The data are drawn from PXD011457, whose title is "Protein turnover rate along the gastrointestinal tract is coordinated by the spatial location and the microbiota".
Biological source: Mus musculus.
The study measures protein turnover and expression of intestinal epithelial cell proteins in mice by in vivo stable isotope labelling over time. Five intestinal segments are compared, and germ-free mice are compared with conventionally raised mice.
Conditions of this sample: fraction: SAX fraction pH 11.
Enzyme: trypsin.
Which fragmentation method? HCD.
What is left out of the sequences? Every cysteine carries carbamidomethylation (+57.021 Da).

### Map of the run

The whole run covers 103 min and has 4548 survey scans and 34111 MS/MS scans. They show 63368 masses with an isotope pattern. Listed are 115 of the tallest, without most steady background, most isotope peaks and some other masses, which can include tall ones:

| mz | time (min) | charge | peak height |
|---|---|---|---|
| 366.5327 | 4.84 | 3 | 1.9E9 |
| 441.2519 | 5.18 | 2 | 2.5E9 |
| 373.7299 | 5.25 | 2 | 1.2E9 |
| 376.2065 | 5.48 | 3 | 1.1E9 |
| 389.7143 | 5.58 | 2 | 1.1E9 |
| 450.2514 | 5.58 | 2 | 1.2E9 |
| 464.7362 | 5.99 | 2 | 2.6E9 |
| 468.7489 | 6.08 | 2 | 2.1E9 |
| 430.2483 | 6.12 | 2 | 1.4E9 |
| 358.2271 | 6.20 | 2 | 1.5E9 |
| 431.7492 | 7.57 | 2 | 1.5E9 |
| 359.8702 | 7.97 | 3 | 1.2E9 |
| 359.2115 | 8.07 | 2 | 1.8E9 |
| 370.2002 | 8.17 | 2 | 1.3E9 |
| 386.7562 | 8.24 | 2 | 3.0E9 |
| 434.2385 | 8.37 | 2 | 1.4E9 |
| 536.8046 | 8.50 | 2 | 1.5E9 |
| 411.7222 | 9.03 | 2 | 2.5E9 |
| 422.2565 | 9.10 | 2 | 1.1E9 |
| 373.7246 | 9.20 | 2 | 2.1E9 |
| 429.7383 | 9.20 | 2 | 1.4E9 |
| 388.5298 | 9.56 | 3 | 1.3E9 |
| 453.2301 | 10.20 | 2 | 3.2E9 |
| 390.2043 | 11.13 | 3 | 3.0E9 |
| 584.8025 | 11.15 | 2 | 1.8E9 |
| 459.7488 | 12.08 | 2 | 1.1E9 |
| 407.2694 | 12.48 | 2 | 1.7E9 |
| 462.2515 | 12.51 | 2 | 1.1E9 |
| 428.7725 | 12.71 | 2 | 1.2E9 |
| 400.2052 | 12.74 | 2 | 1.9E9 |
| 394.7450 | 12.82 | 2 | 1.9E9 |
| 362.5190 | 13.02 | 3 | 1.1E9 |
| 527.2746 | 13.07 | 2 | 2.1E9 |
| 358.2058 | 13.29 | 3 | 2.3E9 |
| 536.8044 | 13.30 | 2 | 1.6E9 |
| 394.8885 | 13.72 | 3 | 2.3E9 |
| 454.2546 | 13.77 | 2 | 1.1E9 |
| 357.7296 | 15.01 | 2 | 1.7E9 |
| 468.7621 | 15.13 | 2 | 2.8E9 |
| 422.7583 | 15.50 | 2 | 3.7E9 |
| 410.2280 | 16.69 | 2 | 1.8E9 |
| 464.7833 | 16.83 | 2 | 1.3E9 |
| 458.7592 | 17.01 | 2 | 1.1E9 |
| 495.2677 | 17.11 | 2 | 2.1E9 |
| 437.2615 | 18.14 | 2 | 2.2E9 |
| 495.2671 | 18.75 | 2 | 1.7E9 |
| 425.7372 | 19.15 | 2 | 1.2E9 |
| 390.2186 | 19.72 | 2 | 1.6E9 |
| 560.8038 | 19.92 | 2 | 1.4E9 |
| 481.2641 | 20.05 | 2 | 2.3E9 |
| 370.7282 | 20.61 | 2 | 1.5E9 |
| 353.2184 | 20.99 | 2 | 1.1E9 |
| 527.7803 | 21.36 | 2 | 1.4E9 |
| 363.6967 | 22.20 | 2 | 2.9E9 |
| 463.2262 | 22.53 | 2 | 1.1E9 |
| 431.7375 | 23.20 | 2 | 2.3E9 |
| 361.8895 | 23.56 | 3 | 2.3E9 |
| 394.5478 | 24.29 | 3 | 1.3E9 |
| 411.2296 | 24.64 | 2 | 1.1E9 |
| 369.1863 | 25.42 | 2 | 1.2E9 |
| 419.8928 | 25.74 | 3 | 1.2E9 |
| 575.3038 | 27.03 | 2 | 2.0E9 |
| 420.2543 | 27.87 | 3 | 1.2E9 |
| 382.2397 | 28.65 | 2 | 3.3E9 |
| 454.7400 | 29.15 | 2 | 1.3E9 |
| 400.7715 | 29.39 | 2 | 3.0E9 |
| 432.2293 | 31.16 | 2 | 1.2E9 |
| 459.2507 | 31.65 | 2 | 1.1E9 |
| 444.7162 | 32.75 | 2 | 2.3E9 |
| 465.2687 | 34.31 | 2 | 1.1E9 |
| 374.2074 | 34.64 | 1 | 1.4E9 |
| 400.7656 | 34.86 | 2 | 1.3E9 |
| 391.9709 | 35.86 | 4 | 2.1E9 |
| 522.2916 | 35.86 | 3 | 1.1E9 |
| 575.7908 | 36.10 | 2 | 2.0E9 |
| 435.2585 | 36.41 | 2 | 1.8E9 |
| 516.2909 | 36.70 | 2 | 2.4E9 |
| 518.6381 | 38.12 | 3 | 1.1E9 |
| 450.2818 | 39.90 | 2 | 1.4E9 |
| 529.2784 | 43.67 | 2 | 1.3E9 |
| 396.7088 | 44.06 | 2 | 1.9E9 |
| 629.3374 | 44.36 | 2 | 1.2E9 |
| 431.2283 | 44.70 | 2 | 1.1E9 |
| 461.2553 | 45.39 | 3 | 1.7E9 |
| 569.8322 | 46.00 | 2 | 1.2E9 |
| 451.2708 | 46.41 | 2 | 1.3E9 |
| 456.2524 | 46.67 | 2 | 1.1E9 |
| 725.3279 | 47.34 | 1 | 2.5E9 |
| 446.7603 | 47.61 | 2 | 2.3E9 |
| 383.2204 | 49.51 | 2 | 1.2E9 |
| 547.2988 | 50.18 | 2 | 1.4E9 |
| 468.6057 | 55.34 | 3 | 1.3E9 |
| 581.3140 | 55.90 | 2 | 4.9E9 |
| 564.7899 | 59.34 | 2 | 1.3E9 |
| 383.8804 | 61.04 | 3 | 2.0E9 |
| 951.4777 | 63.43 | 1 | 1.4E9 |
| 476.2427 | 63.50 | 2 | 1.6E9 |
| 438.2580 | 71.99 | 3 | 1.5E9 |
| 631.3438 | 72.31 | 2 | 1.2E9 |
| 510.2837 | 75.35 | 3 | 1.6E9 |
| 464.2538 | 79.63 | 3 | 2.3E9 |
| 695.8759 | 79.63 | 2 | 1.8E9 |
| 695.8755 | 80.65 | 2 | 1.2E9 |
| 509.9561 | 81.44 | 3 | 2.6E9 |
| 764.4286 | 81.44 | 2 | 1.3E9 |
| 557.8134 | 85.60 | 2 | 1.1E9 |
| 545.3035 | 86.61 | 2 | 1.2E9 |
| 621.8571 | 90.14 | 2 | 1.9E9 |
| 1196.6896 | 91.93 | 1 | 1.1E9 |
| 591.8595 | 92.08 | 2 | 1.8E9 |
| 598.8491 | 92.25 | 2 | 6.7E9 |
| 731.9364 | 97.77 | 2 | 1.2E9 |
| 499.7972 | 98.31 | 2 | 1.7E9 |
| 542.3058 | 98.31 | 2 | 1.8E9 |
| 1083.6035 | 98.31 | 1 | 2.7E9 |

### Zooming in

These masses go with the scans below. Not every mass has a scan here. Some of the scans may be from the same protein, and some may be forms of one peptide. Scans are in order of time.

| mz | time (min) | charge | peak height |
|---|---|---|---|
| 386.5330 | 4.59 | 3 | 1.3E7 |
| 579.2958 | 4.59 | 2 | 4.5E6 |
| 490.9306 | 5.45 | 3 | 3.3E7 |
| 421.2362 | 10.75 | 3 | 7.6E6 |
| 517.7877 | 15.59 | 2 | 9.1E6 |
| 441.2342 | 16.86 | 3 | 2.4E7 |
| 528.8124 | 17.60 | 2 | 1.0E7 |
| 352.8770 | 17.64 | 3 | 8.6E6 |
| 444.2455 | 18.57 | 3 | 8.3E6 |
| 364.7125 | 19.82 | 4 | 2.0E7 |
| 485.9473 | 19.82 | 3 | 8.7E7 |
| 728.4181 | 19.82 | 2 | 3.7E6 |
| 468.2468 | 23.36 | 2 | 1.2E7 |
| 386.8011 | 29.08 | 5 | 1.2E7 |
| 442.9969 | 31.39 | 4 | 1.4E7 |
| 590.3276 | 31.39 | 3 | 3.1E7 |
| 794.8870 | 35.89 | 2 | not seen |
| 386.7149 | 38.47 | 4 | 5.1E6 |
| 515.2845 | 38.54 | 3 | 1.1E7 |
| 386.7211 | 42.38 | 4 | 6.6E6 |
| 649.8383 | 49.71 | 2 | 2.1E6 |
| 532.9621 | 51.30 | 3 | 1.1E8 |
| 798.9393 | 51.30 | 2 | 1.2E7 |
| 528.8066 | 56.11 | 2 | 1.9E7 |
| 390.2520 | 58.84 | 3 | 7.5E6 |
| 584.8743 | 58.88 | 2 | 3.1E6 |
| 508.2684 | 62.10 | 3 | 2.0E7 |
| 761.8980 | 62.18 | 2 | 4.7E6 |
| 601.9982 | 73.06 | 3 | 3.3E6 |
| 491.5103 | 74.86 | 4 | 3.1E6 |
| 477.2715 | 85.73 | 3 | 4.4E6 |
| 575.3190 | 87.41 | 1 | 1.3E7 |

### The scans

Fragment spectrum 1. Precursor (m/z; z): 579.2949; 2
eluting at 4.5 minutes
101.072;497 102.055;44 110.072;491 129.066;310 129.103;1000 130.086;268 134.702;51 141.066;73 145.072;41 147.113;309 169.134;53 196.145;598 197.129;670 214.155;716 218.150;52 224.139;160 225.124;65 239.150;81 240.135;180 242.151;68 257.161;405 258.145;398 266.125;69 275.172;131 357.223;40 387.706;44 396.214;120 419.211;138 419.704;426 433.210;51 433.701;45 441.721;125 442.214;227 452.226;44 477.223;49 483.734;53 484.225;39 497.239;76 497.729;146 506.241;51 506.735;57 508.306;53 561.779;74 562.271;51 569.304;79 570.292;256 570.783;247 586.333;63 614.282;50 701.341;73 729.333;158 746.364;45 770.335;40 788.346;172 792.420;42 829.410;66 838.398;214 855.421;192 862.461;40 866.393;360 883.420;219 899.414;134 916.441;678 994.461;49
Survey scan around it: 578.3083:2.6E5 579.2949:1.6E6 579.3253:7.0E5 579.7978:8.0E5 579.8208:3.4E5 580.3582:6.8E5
Ion assignments:
a1 101.07
immonium H 110.07
y1-H2O 129.10
y1-NH3 130.09
y1 147.11
a2 214.16
b2-H2O 224.14
b2-NH3 225.12
b2 242.15
y2-H2O 257.16
y2-NH3 258.15
int HQ 266.13
y2 275.17
b7-H2O++ 433.21
b7-NH3++ 433.70
b7++ 442.21
b8-H2O++ 497.24
b8-NH3++ 497.73
b8++ 506.24
b5-NH3 569.30
precursor-H2O++ 570.29
precursor-NH3++ 570.78
b5 586.33
b6-NH3 729.33
b6 746.36
y6 829.41
a7 855.42
b7-NH3 866.39
b7 883.42
y7-NH3 899.41
y7 916.44
b8-NH3 994.46
What it could be:
#1 QLSTRCHQK 0.99
Source protein: Golgi apparatus protein 1 (Glg1, Q61543)

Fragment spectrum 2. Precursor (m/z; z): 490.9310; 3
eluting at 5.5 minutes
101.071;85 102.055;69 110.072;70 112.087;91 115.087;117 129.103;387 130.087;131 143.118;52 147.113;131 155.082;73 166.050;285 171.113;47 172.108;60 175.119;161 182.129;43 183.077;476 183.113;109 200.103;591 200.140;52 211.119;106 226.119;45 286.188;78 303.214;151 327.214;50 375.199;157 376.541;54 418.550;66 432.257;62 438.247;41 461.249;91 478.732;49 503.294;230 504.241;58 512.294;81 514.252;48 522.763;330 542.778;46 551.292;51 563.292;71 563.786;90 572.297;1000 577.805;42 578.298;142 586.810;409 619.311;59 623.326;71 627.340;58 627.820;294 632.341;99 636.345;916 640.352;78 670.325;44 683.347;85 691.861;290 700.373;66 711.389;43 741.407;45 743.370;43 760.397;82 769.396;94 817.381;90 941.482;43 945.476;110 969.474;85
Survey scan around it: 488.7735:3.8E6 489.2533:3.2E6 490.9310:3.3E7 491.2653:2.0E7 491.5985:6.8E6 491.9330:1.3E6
Ion assignments:
immonium Q 101.07
immonium E 102.06
immonium R-NH3 112.09
y1-H2O 129.10
y1-NH3 130.09
int VA-CO 143.12
y1 147.11
int VA 171.11
a2 172.11
b2-NH3 183.08
b2 200.10
y2-NH3 286.19
y2 303.21
int VAR 327.21
y3 432.26
y4 503.29
y9-NH3++ 542.78
y9++ 551.29
y10-H2O++ 577.81
y10-NH3++ 578.30
y10++ 586.81
y11-H2O++ 627.34
y5 632.34
y11++ 636.35
y12-NH3++ 691.86
y12++ 700.37
b7 711.39
y6-NH3 743.37
y6 760.40
y8 945.48
What it could be:
#1 AQVARGQQEAERK 0.99
Source protein: Nuclear mitotic apparatus protein 1 (Numa1, E9Q7G0)

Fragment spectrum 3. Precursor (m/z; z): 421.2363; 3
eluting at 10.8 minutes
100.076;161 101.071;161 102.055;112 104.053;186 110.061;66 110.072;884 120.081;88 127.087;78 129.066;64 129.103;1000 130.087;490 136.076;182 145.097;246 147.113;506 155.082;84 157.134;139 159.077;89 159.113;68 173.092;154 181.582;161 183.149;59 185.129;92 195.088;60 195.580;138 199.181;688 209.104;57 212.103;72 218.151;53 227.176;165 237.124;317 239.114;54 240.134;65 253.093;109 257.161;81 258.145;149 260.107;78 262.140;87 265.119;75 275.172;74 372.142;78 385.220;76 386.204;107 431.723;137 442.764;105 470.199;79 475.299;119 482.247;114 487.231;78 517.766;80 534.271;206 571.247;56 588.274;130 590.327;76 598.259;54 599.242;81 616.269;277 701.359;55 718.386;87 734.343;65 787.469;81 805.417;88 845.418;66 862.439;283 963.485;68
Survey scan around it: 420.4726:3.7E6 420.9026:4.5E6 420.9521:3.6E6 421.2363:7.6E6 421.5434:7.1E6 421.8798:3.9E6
Ion assignments:
immonium Q 101.07
y1-H2O 129.10
y1-NH3 130.09
y1 147.11
a2 199.18
y2 218.15
b2 227.18
y8++ 431.72
y4 475.30
y9++ 482.25
y10++ 517.77
y5 590.33
y6-NH3 701.36
y6 718.39
y7 805.42
y8-NH3 845.42
y8 862.44
y9 963.49
What it could be:
#1 LLATGSQDRTAK with an M+1 precursor 0.99
Source protein: Transducin beta-like protein 3 (Tbl3, Q8C4J7)

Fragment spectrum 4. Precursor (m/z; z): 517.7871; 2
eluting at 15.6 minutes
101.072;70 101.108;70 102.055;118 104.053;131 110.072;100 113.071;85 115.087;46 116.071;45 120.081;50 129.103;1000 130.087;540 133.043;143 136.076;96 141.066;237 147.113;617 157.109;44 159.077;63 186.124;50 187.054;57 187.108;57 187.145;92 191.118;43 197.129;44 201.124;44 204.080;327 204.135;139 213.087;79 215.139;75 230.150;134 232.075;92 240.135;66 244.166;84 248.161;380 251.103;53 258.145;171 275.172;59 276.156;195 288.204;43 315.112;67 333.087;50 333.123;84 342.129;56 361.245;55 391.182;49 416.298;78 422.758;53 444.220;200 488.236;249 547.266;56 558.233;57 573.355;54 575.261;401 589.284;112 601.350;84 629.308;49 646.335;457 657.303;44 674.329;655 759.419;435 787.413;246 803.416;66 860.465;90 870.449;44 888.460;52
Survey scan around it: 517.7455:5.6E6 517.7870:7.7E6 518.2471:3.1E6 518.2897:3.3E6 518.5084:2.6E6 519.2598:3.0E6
Ion assignments:
immonium K 101.11
immonium E 102.06
immonium M 104.05
y1-H2O 129.10
y1-NH3 130.09
y1 147.11
y2-H2O 230.15
y2 248.16
y3 361.25
b4 444.22
a5 547.27
b5-NH3 558.23
b5 575.26
a6 646.34
b6-NH3 657.30
b6 674.33
a7 759.42
b7 787.41
a8 860.47
b8-H2O 870.45
b8 888.46
What it could be:
#1 RGTEMVITK 0.99
Source protein: T-box transcription factor TBX3 (Tbx3, P70324)
Probably co-isolated: CATITPDEK, charge 2, m/z 517.75; its peaks: b2 232.08, y2 276.16, b3 333.12, y3 391.18, y4 488.24, y5 589.28, y7 803.42

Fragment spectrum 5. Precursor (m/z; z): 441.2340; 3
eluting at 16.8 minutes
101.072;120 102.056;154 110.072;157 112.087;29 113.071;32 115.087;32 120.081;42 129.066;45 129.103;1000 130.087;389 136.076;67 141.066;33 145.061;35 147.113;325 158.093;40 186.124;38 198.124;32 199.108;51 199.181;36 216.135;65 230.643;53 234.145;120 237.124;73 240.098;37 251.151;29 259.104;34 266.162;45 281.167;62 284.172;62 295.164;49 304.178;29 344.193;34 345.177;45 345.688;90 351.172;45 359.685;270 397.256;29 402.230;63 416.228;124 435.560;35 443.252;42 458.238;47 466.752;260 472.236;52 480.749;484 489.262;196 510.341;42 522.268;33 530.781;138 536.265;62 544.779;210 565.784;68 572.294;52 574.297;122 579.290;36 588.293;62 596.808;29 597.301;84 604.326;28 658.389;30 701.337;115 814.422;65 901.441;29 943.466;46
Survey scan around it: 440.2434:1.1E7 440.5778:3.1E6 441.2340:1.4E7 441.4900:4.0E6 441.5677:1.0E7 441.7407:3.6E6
Ion assignments:
immonium Q 101.07
immonium E 102.06
immonium R-NH3 112.09
immonium F 120.08
y1-H2O 129.10
y1-NH3 130.09
y1 147.11
y2-H2O 216.14
b3++ 230.64
y2 234.15
y4-H2O++ 237.12
b4++ 295.16
b2 304.18
y3-H2O 344.19
y3-NH3 345.18
b5-NH3++ 351.17
b5++ 359.69
b6++ 416.23
precursor-NH3+++ 435.56
b3-NH3 443.25
b7-NH3++ 472.24
b7++ 480.75
b8-NH3++ 536.27
b8++ 544.78
b4-NH3 572.29
y9-H2O++ 574.30
b9-H2O++ 579.29
b9++ 588.29
y5 604.33
b5-NH3 701.34
b6-NH3 814.42
b7-NH3 943.47
What it could be:
#1 RFREELEQSK 0.99
Source protein: Nuclear mitotic apparatus protein 1 (Numa1, E9Q7G0)

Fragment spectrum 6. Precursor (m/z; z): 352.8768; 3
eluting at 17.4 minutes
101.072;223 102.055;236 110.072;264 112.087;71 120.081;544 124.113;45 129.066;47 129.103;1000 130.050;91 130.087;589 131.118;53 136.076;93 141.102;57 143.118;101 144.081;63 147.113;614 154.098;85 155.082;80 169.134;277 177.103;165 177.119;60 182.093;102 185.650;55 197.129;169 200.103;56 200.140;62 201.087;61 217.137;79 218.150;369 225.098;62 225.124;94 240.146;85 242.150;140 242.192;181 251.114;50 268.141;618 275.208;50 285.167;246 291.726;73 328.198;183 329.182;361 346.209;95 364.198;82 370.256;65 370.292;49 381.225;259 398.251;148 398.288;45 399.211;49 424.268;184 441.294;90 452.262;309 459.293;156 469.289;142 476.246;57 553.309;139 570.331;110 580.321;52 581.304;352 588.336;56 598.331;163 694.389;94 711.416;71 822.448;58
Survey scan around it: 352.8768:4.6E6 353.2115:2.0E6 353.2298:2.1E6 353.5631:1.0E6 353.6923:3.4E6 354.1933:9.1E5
Ion assignments:
a1 101.07
immonium E 102.06
immonium R-NH3 112.09
y1-H2O 129.10
y1-NH3 130.09
y1 147.11
int QA 200.10
y2-H2O 200.14
int AE 201.09
y2 218.15
int LQ 242.15
b2-NH3 268.14
b2 285.17
y3-H2O 328.20
y3-NH3 329.18
y3 346.21
a3 370.26
b3-NH3 381.23
b3 398.25
a4 441.29
b4-NH3 452.26
y4 459.29
b4 469.29
y5-H2O 570.33
b5-H2O 580.32
b5-NH3 581.30
y5 588.34
b5 598.33
b6-NH3 694.39
b6 711.42
b7-NH3 822.45
What it could be:
#1 QRLAELQAK 0.99
Source protein: Programmed cell death protein 5 (Pdcd5, P56812)

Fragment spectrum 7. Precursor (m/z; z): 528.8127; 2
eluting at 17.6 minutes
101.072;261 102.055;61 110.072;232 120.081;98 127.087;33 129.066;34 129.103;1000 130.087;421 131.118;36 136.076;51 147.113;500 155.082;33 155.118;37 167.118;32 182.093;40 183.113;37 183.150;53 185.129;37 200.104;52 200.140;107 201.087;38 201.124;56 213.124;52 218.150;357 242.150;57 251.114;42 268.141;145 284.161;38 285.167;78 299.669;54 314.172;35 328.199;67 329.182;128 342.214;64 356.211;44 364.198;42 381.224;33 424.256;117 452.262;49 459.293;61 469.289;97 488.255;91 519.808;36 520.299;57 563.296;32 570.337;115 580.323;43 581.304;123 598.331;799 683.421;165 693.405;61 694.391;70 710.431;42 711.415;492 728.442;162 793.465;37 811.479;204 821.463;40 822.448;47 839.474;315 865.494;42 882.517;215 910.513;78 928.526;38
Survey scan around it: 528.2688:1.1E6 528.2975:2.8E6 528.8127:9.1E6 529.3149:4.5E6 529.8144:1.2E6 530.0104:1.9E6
The same neutral mass as scan 6, at another charge and at about the same time. Shared peaks include scan 6's b2, b4, b5, b6, y1, y2 and y4.
Ion assignments:
a1 101.07
immonium E 102.06
y1-H2O 129.10
y1-NH3 130.09
y1 147.11
int LA 185.13
int QA 200.10
y2-H2O 200.14
int AE 201.09
y2-NH3 201.12
y2 218.15
int LQ 242.15
b2-NH3 268.14
b2 285.17
b5++ 299.67
int LAE 314.17
y3-H2O 328.20
y3-NH3 329.18
b6++ 356.21
b3-NH3 381.22
b4-NH3 452.26
y4 459.29
b4 469.29
precursor-H2O++ 519.81
precursor-NH3++ 520.30
a5 570.34
b5-H2O 580.32
b5-NH3 581.30
b5 598.33
a6 683.42
b6-H2O 693.41
b6-NH3 694.39
b6 711.42
a7 811.48
b7-H2O 821.46
b7-NH3 822.45
b7 839.47
a8 882.52
b8 910.51
What it could be:
#1 QRLAELQAK 0.99
Source protein: Programmed cell death protein 5 (Pdcd5, P56812)

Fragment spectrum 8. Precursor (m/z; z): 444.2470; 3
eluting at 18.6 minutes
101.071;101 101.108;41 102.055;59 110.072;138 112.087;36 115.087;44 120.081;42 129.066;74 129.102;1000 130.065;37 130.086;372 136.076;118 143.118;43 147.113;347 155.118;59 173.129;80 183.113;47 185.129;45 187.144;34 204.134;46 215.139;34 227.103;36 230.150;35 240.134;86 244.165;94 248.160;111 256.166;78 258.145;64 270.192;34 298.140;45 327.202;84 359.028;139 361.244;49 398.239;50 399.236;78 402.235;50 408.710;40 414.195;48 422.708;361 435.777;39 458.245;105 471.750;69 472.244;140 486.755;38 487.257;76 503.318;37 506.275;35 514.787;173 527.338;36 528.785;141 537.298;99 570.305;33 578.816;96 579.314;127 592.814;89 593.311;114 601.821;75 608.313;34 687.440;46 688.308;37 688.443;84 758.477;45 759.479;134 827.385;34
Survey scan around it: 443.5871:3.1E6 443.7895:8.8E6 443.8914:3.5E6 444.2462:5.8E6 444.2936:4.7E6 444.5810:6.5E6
Ion assignments:
immonium Q 101.07
immonium K 101.11
immonium E 102.06
immonium R-NH3 112.09
y1-H2O 129.10
y1-NH3 130.09
y1 147.11
y4++ 244.17
y2-NH3 258.15
b2 270.19
b3 399.24
b6-NH3++ 414.20
b6++ 422.71
b7++ 472.24
b8++ 528.79
y9-H2O++ 578.82
y9-H2O++ isotope 579.31
b9++ 592.81
b9++ isotope 593.31
b5 688.31
b6-NH3 827.39
What it could be:
#1 RLECERVLQK 0.99
Source protein: tRNA (uracil-5-)-methyltransferase homolog A (Trmt2a, Q8BNV1)
Probably co-isolated: KAALAALTK, charge 2, m/z 443.79; its peaks: y2 248.16, y3 361.24, y5 503.32, y7 687.44, y8 758.48

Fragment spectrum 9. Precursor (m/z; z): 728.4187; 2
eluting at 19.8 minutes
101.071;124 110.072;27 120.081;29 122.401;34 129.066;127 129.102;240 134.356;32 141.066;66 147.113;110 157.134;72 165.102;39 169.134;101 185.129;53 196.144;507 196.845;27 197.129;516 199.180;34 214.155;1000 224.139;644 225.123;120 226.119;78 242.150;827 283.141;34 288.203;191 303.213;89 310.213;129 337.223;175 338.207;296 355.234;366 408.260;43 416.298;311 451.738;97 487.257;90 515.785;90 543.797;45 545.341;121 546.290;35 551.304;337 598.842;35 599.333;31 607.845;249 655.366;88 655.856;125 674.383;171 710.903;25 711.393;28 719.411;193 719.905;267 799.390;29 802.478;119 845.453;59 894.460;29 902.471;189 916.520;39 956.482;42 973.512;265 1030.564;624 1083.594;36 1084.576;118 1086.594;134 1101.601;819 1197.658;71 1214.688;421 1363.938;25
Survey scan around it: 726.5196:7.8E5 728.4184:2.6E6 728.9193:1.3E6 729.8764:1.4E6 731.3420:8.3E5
Ion assignments:
a1 101.07
int AG 129.07
y1-H2O 129.10
y1 147.11
int IA-CO 157.13
int IA 185.13
a2 214.16
b2-H2O 224.14
b2-NH3 225.12
b2 242.15
y2 303.21
b3-H2O 337.22
b3-NH3 338.21
b3 355.23
b4-H2O 408.26
y3 416.30
y9++ 515.79
y4 545.34
y10++ 551.30
y11-H2O++ 598.84
y11-NH3++ 599.33
y11++ 607.85
b12++ 655.37
y5 674.38
precursor-H2O++ 719.41
precursor-NH3++ 719.91
y6 802.48
b9-NH3 894.46
y7 916.52
y9 1030.56
y10-H2O 1083.59
y10-NH3 1084.58
y10 1101.60
y11-NH3 1197.66
y11 1214.69
What it could be:
#1 QLIAGGNKEELRK 0.99
Source protein: Phosphopentomutase (Pgm2, Q7TSV4)

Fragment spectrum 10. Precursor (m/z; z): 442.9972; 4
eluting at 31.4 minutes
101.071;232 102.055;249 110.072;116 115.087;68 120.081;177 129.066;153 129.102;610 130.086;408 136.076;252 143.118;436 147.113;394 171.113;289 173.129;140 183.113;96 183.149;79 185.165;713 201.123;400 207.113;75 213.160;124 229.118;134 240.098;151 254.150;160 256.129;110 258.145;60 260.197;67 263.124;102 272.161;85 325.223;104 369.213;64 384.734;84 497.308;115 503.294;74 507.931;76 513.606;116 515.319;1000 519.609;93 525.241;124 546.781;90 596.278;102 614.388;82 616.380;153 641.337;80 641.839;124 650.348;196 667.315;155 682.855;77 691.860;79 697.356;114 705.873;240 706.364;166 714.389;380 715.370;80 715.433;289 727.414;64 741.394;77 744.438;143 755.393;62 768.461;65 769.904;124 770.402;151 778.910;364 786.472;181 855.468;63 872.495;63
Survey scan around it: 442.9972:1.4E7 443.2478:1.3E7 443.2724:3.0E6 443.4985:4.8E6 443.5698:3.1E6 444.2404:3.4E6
Ion assignments:
immonium Q 101.07
immonium E 102.06
y1-H2O 129.10
y1-NH3 130.09
y1 147.11
a2 185.17
b2 213.16
y2-H2O 258.15
y4 503.29
y13+++ 519.61
y5 616.38
y12-NH3++ 705.87
y12++ 714.39
y6-NH3 727.41
y6 744.44
y13-H2O++ 769.90
y13-NH3++ 770.40
y13++ 778.91
y7-NH3 855.47
y7 872.50
What it could be:
#1 IVEQERAAQQLRAEK 0.99
Source protein: Nuclear mitotic apparatus protein 1 (Numa1, E9Q7G0)
Probably co-isolated: VATVPGTLK, charge 2, m/z 443.27; its peaks: b2 171.11, y2 260.20, b3 272.16, y5 515.32, y6 614.39, y7 715.43, y8 786.47

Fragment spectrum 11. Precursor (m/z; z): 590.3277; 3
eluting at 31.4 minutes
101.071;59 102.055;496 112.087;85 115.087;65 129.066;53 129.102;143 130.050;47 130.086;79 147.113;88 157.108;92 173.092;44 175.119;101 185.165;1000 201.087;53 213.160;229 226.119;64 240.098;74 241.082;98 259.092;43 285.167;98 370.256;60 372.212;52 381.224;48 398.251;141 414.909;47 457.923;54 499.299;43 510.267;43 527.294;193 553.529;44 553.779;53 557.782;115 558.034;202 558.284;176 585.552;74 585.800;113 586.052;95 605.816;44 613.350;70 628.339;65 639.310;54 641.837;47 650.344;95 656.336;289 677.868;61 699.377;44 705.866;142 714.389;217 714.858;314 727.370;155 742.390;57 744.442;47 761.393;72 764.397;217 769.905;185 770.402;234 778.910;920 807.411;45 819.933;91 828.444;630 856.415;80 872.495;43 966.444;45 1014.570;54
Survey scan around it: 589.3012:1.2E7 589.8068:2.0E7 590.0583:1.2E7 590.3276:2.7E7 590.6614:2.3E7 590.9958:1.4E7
Same neutral mass as scan 10, in a different charge state and at about the same time. Recurring here: that scan's b2, y1, y6, y7, y12++ and y13++.
Ion assignments:
immonium Q 101.07
immonium E 102.06
immonium R-NH3 112.09
y1-H2O 129.10
y1-NH3 130.09
y1 147.11
int AE-CO 173.09
a2 185.17
int AE 201.09
b2 213.16
int QLR 398.25
y12++ 714.39
y6 744.44
y13-H2O++ 769.91
y13-NH3++ 770.40
y13++ 778.91
y14-NH3++ 819.93
y14++ 828.44
y7 872.50
y9 1014.57
What it could be:
#1 IVEQERAAQQLRAEK 0.99
Source protein: Nuclear mitotic apparatus protein 1 (Numa1, E9Q7G0)

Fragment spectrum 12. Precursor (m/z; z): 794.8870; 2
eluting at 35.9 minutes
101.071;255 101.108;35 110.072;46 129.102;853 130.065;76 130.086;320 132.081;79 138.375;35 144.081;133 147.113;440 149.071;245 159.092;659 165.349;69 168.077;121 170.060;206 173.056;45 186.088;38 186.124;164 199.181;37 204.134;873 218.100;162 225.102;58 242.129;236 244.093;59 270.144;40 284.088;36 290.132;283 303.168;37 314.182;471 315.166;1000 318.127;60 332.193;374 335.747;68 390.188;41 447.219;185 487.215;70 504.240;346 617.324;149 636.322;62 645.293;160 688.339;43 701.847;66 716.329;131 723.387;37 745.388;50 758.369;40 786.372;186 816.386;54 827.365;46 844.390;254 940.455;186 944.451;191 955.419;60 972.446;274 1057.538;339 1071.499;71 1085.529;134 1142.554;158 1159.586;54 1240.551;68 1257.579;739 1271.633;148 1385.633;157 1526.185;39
Ion assignments:
immonium Q 101.07
immonium K 101.11
y1-H2O 129.10
y1-NH3 130.09
y1 147.11
immonium W 159.09
int GD 173.06
int QG 186.09
y2-H2O 186.12
y2 204.13
int DQ 244.09
a2 290.13
y3-H2O 314.18
y3-NH3 315.17
b2 318.13
y3 332.19
y4 447.22
y5-NH3 487.22
y5 504.24
y6 617.32
y12++ 636.32
b5 645.29
a6 688.34
y13++ 701.85
b6 716.33
y7 745.39
precursor-NH3++ 786.37
b7-NH3 827.37
b7 844.39
a8 944.45
b8-NH3 955.42
b8 972.45
a9 1057.54
b9 1085.53
b10 1142.55
b11-NH3 1240.55
b11 1257.58
y12 1271.63
b12 1385.63
What it could be:
#1 WMGNRAQQLGDQGK 0.99
Source protein: Phosphopentomutase (Pgm2, Q7TSV4)

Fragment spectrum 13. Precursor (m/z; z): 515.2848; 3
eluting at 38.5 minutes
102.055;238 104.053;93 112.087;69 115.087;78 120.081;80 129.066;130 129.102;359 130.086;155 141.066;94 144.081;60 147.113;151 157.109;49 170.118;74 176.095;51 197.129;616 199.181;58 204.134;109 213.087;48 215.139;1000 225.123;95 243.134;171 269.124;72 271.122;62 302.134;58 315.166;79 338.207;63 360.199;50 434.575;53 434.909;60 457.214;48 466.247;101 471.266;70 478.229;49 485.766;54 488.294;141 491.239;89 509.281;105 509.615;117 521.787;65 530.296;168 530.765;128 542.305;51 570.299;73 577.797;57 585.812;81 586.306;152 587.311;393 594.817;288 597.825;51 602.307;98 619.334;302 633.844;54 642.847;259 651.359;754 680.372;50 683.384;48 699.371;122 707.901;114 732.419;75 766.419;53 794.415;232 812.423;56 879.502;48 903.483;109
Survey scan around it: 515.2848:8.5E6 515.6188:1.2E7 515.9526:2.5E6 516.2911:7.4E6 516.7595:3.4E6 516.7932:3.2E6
Ion assignments:
a1 102.06
immonium M 104.05
immonium R-NH3 112.09
y1-H2O 129.10
y1-NH3 130.09
y1 147.11
y2 204.13
a2 215.14
b2-H2O 225.12
b2 243.13
y3-NH3 315.17
b3-H2O 338.21
y11+++ 434.58
y11+++ isotope 434.91
int ERGN 457.21
y4-NH3 471.27
y4 488.29
precursor-H2O+++ 509.28
precursor-H2O+++ isotope 509.62
y9-NH3++ 521.79
y9++ 530.30
y10-H2O++ 585.81
y10-NH3++ 586.31
y10++ 594.82
b10-H2O++ 597.83
y5-NH3 602.31
y5 619.33
y11-NH3++ 642.85
y11++ 651.36
b6-H2O 680.37
b12++ 699.37
y12++ 707.90
y6 732.42
b7-H2O 794.42
b7 812.42
y8 903.48
What it could be:
#1 ELLERGNIMRQGK 0.99
Source protein: Breast cancer anti-estrogen resistance protein 1 (Bcar1, Q61140)

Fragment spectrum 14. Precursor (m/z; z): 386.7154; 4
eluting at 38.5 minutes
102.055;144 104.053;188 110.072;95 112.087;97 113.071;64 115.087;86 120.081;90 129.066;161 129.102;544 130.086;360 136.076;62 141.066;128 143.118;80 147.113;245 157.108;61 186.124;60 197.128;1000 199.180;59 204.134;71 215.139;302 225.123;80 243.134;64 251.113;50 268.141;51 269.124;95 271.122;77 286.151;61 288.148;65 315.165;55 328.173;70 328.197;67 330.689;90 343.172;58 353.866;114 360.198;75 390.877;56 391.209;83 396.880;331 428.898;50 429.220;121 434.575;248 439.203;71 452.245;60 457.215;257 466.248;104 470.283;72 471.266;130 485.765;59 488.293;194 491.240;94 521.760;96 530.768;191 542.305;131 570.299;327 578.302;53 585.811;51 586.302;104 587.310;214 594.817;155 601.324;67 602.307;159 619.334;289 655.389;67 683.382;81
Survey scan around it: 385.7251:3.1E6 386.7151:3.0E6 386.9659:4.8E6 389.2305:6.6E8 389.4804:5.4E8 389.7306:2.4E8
The same neutral mass as scan 13, at another charge and at about the same time. The peaks in common include scan 13's b2, y1, y2, y4, y5, y10++ and y11+++.
Ion assignments:
a1 102.06
immonium M 104.05
immonium R-NH3 112.09
y1-H2O 129.10
y1-NH3 130.09
y1 147.11
y2-H2O 186.12
y2 204.13
a2 215.14
b2-H2O 225.12
b2 243.13
y3-NH3 315.17
int RGN 328.17
int ERG 343.17
y9+++ 353.87
y10+++ 396.88
y11+++ 434.58
y8++ 452.25
int ERGN 457.22
y4-H2O 470.28
y4-NH3 471.27
y4 488.29
y10-H2O++ 585.81
y10-NH3++ 586.30
y10++ 594.82
y5-NH3 602.31
y5 619.33
What it could be:
#1 ELLERGNIMRQGK 0.99
Source protein: Breast cancer anti-estrogen resistance protein 1 (Bcar1, Q61140)

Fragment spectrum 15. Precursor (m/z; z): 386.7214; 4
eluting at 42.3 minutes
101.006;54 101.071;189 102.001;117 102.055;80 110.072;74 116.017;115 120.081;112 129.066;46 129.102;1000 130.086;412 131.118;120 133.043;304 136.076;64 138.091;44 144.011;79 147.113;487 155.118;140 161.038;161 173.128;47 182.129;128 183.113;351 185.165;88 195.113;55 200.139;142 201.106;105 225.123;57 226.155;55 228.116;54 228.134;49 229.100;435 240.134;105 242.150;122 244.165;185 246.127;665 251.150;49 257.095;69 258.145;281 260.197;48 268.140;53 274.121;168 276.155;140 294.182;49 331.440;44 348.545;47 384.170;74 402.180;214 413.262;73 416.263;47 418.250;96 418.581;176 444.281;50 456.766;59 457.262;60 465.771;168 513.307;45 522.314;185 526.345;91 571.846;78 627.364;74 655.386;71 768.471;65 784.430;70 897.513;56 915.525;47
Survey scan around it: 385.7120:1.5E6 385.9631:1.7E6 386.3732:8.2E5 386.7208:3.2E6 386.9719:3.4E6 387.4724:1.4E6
Ion assignments:
immonium Q 101.07
immonium E 102.06
y1-H2O 129.10
y1-NH3 130.09
a1 133.04
y1 147.11
a2 246.13
y2-H2O 258.15
b2 274.12
y2 276.16
y8+++ 348.55
b3-H2O 384.17
b3 402.18
int QRK 413.26
y7-H2O++ 456.77
y7-NH3++ 457.26
y7++ 465.77
y8-H2O++ 513.31
y8++ 522.31
int LQRK 526.35
y9++ 571.85
y10-NH3++ 627.36
What it could be:
#1 CLQVLQRKIEEK 0.99
Source protein: Thiamine pyrophosphokinase 1 (Tpk1, Q9R0M5)

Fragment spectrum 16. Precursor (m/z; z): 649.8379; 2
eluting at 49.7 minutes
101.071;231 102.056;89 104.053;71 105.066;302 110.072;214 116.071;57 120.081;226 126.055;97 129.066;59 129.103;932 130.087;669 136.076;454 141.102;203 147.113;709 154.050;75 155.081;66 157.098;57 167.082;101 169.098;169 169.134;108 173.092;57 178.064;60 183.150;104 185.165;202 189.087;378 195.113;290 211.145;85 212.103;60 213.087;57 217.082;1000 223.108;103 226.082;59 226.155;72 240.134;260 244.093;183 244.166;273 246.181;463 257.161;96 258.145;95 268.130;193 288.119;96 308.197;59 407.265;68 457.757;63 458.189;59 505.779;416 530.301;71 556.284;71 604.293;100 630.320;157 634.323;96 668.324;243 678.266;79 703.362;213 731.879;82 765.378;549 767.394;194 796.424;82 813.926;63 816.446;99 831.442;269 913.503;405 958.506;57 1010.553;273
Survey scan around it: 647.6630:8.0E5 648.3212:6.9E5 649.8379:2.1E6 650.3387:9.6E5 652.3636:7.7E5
Ion assignments: -
What it could be: no confident match

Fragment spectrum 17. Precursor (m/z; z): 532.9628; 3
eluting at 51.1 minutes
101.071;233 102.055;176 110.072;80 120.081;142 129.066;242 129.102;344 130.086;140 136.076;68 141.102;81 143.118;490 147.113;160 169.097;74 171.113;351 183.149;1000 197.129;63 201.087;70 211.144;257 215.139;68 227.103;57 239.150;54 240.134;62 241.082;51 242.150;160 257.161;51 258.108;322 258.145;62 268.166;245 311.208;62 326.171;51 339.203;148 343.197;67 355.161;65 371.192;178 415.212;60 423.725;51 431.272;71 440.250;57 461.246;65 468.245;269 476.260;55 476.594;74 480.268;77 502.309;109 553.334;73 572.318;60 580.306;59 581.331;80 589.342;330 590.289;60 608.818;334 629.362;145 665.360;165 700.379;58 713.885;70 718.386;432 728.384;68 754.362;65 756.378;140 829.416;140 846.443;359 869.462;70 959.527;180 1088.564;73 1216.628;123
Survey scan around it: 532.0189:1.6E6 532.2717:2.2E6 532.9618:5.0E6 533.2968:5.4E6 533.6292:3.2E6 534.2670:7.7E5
Ion assignments:
immonium Q 101.07
immonium E 102.06
int GA 129.07
y1-H2O 129.10
y1-NH3 130.09
int AP-CO 141.10
a2 143.12
y1 147.11
int AP 169.10
b2 171.11
int PL-CO 183.15
int AE 201.09
int PL 211.14
int LQ 242.15
y2-H2O 257.16
int QE 258.11
y2-NH3 258.15
b3 268.17
int APLG 339.20
int ELQ 371.19
y7-NH3++ 415.21
y7++ 423.73
y3 431.27
int PLGAE 468.25
y13+++ 476.26
y13+++ isotope 476.59
y8++ 480.27
y4 502.31
y5-NH3 572.32
y10++ 580.31
int PLGAEL 581.33
y5 589.34
y11++ 608.82
y12++ 665.36
y6-H2O 700.38
y13++ 713.89
y6 718.39
y7-NH3 829.42
y7 846.44
y8 959.53
y9 1088.56
y11 1216.63
What it could be:
#1 VAPLGAELQESARQK 0.99
Source protein: Apolipoprotein A-I (Apoa1, Q00623)

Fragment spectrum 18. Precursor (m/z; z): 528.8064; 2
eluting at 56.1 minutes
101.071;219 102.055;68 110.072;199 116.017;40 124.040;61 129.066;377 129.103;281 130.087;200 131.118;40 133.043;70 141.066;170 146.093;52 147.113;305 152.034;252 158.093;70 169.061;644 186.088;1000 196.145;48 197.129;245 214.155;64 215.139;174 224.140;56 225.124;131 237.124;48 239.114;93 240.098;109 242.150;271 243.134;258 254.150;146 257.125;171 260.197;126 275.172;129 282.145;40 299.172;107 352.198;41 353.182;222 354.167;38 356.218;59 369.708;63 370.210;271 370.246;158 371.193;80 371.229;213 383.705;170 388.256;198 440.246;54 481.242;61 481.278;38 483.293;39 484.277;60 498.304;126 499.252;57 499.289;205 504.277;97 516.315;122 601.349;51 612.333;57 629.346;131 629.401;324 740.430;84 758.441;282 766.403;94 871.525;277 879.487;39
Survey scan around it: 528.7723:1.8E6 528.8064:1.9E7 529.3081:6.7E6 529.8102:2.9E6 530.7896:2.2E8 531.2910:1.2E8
Ion assignments:
immonium Q 101.07
immonium E 102.06
y1-H2O 129.10
y1-NH3 130.09
y1 147.11
a2 158.09
b2-NH3 169.06
b2 186.09
int QL-CO 214.16
int LE-CO 215.14
int LE-H2O 225.12
int QL 242.15
int LE 243.13
int QQ 257.13
y2 260.20
b3-NH3 282.15
b3 299.17
int QLE-H2O 353.18
int LEL 356.22
int LQQ 370.21
y3-H2O 370.25
int QLE 371.19
y3-NH3 371.23
y3 388.26
int LQQL 483.29
int QLEL 484.28
y4-H2O 498.30
int ELQQ 499.25
y4-NH3 499.29
y4 516.32
y5 629.40
y6-H2O 740.43
y6 758.44
y7 871.53
What it could be:
#1 GQLELQQLK 0.99
Source protein: Breast cancer anti-estrogen resistance protein 1 (Bcar1, Q61140)

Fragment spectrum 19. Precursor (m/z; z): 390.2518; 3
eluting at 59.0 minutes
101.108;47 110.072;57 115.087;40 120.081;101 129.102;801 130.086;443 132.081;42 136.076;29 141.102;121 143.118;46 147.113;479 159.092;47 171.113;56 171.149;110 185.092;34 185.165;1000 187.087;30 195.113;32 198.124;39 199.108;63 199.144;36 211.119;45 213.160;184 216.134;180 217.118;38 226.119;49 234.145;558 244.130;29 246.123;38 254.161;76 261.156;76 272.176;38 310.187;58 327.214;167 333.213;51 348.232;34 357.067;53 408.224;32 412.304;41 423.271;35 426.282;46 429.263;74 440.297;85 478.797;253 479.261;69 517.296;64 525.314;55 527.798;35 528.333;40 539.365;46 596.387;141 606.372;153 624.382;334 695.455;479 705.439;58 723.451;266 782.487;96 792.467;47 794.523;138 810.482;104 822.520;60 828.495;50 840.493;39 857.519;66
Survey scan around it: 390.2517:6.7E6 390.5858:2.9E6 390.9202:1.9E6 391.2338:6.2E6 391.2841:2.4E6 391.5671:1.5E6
Ion assignments:
immonium K 101.11
y1-H2O 129.10
y1-NH3 130.09
int VA-CO 143.12
y1 147.11
int VA 171.11
int VV-CO 171.15
int PS 185.09
a2 185.17
int VV 199.14
b2 213.16
y2-H2O 216.13
y2-NH3 217.12
y2 234.15
int VAR 327.21
y3 333.21
int VVAR 426.28
y8++ 429.26
int VARL 440.30
y9++ 478.80
y5 517.30
y10++ 528.33
b5 539.37
y8-NH3 840.49
y8 857.52
What it could be:
#1 LVVARLPSVSK 0.99
Source protein: Tubulin-specific chaperone cofactor E-like protein (Tbcel, Q8C5W3)

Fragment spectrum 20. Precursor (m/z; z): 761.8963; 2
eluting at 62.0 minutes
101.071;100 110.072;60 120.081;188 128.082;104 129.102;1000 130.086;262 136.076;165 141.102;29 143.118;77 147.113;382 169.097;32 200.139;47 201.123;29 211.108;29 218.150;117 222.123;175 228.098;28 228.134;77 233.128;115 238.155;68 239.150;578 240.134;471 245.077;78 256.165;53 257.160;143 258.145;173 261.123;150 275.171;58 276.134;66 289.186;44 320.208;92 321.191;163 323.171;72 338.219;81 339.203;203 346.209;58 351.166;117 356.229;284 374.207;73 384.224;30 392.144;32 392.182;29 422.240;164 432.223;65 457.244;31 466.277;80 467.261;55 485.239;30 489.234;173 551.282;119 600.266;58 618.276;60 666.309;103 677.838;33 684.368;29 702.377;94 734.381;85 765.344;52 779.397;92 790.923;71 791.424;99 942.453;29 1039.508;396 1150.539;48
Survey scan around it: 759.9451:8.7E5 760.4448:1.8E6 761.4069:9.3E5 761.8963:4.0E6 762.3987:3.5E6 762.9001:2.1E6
Ion assignments:
a1 101.07
immonium F 120.08
y1-H2O 129.10
y1-NH3 130.09
immonium Y 136.08
y1 147.11
int VQ-CO 200.14
int VQ 228.13
int PY-CO 233.13
b2-H2O 239.15
b2-NH3 240.13
int DE 245.08
b2 257.16
y2-NH3 258.15
int PY 261.12
y2 275.17
int FQ 276.13
b3-H2O 338.22
b3-NH3 339.20
b3 356.23
int PYL 374.21
int DEF 392.14
int YLD 392.18
y3 422.24
b4-H2O 466.28
b4-NH3 467.26
int PYLD 489.23
y4 551.28
int PYLDE 618.28
y5 666.31
int PYLDEF 765.34
y6 779.40
y7 942.45
y8 1039.51
y9-NH3 1150.54
What it could be:
#1 QKVQPYLDEFQK 0.99
Source protein: Apolipoprotein A-I (Apoa1, Q00623)

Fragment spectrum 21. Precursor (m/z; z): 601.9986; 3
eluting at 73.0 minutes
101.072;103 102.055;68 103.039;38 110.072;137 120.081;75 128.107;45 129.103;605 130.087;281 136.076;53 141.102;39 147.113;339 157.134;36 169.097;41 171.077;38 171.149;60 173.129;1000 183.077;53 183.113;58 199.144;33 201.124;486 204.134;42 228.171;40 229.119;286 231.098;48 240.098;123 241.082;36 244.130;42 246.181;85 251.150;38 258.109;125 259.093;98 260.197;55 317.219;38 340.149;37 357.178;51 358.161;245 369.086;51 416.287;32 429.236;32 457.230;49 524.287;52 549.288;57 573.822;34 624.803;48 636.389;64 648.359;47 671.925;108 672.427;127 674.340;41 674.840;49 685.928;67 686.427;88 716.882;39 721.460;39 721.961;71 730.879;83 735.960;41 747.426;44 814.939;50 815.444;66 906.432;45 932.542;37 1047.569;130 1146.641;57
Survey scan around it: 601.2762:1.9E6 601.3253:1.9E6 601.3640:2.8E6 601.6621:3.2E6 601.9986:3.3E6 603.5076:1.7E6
Ion assignments: -
What it could be: none found

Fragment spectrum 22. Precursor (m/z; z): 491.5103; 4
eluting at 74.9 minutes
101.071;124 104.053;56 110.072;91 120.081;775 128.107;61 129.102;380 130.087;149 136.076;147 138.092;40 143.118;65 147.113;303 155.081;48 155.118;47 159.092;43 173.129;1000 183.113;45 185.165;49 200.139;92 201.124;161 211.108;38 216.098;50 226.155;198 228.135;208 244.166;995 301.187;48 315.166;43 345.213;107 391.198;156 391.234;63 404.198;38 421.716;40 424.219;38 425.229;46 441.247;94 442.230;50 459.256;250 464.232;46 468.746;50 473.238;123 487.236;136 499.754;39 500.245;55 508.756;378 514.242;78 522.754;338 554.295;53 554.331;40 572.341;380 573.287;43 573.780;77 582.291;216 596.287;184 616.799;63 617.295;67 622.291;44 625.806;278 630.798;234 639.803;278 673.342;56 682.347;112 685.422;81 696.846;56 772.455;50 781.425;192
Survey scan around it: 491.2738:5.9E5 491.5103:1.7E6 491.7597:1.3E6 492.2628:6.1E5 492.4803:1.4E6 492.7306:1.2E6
Ion assignments:
a1 101.07
immonium M 104.05
immonium F 120.08
y1-H2O 129.10
y1-NH3 130.09
y1 147.11
int SI-CO 173.13
int SI-H2O 183.11
int LN-CO 200.14
int SI 201.12
int QS 216.10
y2-H2O 226.16
int LN 228.14
y2 244.17
y3 345.21
b7++ 421.72
y4-H2O 441.25
y4-NH3 442.23
y4 459.26
b8++ 487.24
b9-NH3++ 514.24
b9++ 522.75
y5-H2O 554.33
y5 572.34
b10++ 596.29
b11-H2O++ 630.80
b11++ 639.80
y6 685.42
y7 772.46
What it could be:
#1 QADRRQSMAFSILNTPK 0.99
Source protein: Nuclear mitotic apparatus protein 1 (Numa1, E9Q7G0)

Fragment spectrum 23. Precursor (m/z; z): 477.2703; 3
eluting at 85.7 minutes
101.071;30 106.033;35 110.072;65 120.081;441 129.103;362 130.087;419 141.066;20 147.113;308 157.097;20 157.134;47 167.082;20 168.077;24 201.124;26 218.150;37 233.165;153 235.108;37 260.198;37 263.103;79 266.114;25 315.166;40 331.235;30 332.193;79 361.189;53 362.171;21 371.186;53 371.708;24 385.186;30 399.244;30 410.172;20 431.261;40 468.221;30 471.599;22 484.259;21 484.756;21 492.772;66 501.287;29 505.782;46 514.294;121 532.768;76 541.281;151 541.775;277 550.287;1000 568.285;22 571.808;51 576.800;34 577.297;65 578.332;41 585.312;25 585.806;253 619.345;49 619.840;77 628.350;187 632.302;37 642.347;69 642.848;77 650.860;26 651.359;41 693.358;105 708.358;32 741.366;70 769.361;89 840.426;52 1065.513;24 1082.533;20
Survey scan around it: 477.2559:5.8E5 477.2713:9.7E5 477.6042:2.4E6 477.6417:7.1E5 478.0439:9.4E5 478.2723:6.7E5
Ion assignments:
a1 101.07
immonium F 120.08
y1-H2O 129.10
y1-NH3 130.09
y1 147.11
b2-H2O 168.08
y2 260.20
b3-NH3 266.11
y3 331.24
b6++ 371.71
precursor-NH3+++ 471.60
b8-NH3++ 484.26
b8-NH3++ isotope 484.76
b8++ 492.77
b9-H2O++ 541.28
b9-NH3++ 541.78
b9++ 550.29
b10-H2O++ 576.80
b10-NH3++ 577.30
b10++ 585.81
b11++ 642.35
b11++ isotope 642.85
b9-NH3 1082.53
What it could be:
#1 QGPFRRLEDALK 0.99
Source protein: Transmembrane protein 214 (Tmem214, Q8BM55)

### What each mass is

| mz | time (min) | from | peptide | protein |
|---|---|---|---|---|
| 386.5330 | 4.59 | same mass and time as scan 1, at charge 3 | QLSTRCHQK | Glg1 |
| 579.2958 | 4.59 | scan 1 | QLSTRCHQK | Glg1 |
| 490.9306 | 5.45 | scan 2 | AQVARGQQEAERK | Numa1 |
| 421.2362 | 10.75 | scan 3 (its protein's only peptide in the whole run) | LLATGSQDRTAK with an M+1 precursor | Tbl3 (rests on one peptide) |
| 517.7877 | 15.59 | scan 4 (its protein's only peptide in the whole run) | RGTEMVITK | Tbx3 (rests on one peptide) |
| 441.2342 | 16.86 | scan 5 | RFREELEQSK | Numa1 |
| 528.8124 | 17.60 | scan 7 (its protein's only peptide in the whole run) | QRLAELQAK | Pdcd5 (rests on one peptide) |
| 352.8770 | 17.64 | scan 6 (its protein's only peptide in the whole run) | QRLAELQAK | Pdcd5 (rests on one peptide) |
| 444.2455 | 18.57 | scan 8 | RLECERVLQK | Trmt2a |
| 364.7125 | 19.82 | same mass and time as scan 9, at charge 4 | QLIAGGNKEELRK | Pgm2 |
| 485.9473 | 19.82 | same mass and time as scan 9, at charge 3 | QLIAGGNKEELRK | Pgm2 |
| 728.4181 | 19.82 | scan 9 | QLIAGGNKEELRK | Pgm2 |
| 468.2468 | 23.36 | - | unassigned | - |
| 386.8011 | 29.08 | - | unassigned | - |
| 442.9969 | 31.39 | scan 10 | IVEQERAAQQLRAEK | Numa1 |
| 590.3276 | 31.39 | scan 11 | IVEQERAAQQLRAEK | Numa1 |
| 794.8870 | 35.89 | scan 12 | WMGNRAQQLGDQGK | Pgm2 |
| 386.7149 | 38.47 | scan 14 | ELLERGNIMRQGK | Bcar1 |
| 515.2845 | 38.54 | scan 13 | ELLERGNIMRQGK | Bcar1 |
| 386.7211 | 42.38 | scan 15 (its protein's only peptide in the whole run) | CLQVLQRKIEEK | Tpk1 (rests on one peptide) |
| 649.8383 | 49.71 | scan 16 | unassigned | - |
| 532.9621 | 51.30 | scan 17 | VAPLGAELQESARQK | Apoa1 |
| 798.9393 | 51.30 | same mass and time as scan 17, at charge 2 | VAPLGAELQESARQK | Apoa1 |
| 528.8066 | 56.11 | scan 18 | GQLELQQLK | Bcar1 |
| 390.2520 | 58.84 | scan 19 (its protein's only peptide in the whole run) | LVVARLPSVSK | Tbcel (rests on one peptide) |
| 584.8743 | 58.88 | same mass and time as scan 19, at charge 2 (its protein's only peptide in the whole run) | LVVARLPSVSK | Tbcel (rests on one peptide) |
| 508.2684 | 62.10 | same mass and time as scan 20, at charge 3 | QKVQPYLDEFQK | Apoa1 |
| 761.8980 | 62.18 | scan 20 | QKVQPYLDEFQK | Apoa1 |
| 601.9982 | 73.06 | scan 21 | unassigned | - |
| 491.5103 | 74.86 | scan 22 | QADRRQSMAFSILNTPK | Numa1 |
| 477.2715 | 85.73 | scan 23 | QGPFRRLEDALK | Tmem214 |
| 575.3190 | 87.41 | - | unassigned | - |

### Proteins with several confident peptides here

- Scans 2, 5, 10, 11 and 22: 4 peptides of Nuclear mitotic apparatus protein 1 (Numa1, E9Q7G0). These scans cover residues 1207-1219, 1376-1385, 1412-1426 and 2023-2039 of its 2094 residues.
- Scans 9 and 12: 2 peptides of Phosphopentomutase (Pgm2, Q7TSV4). These scans cover residues 45-57 and 412-425 of its 620 residues.
- Scans 13, 14 and 18: 2 peptides of Breast cancer anti-estrogen resistance protein 1 (Bcar1, Q61140). These scans cover residues 685-706 of its 874 residues.
- Scans 17 and 20: 2 peptides of Apolipoprotein A-I (Apoa1, Q00623). These scans cover residues 118-129 and 142-156 of its 264 residues.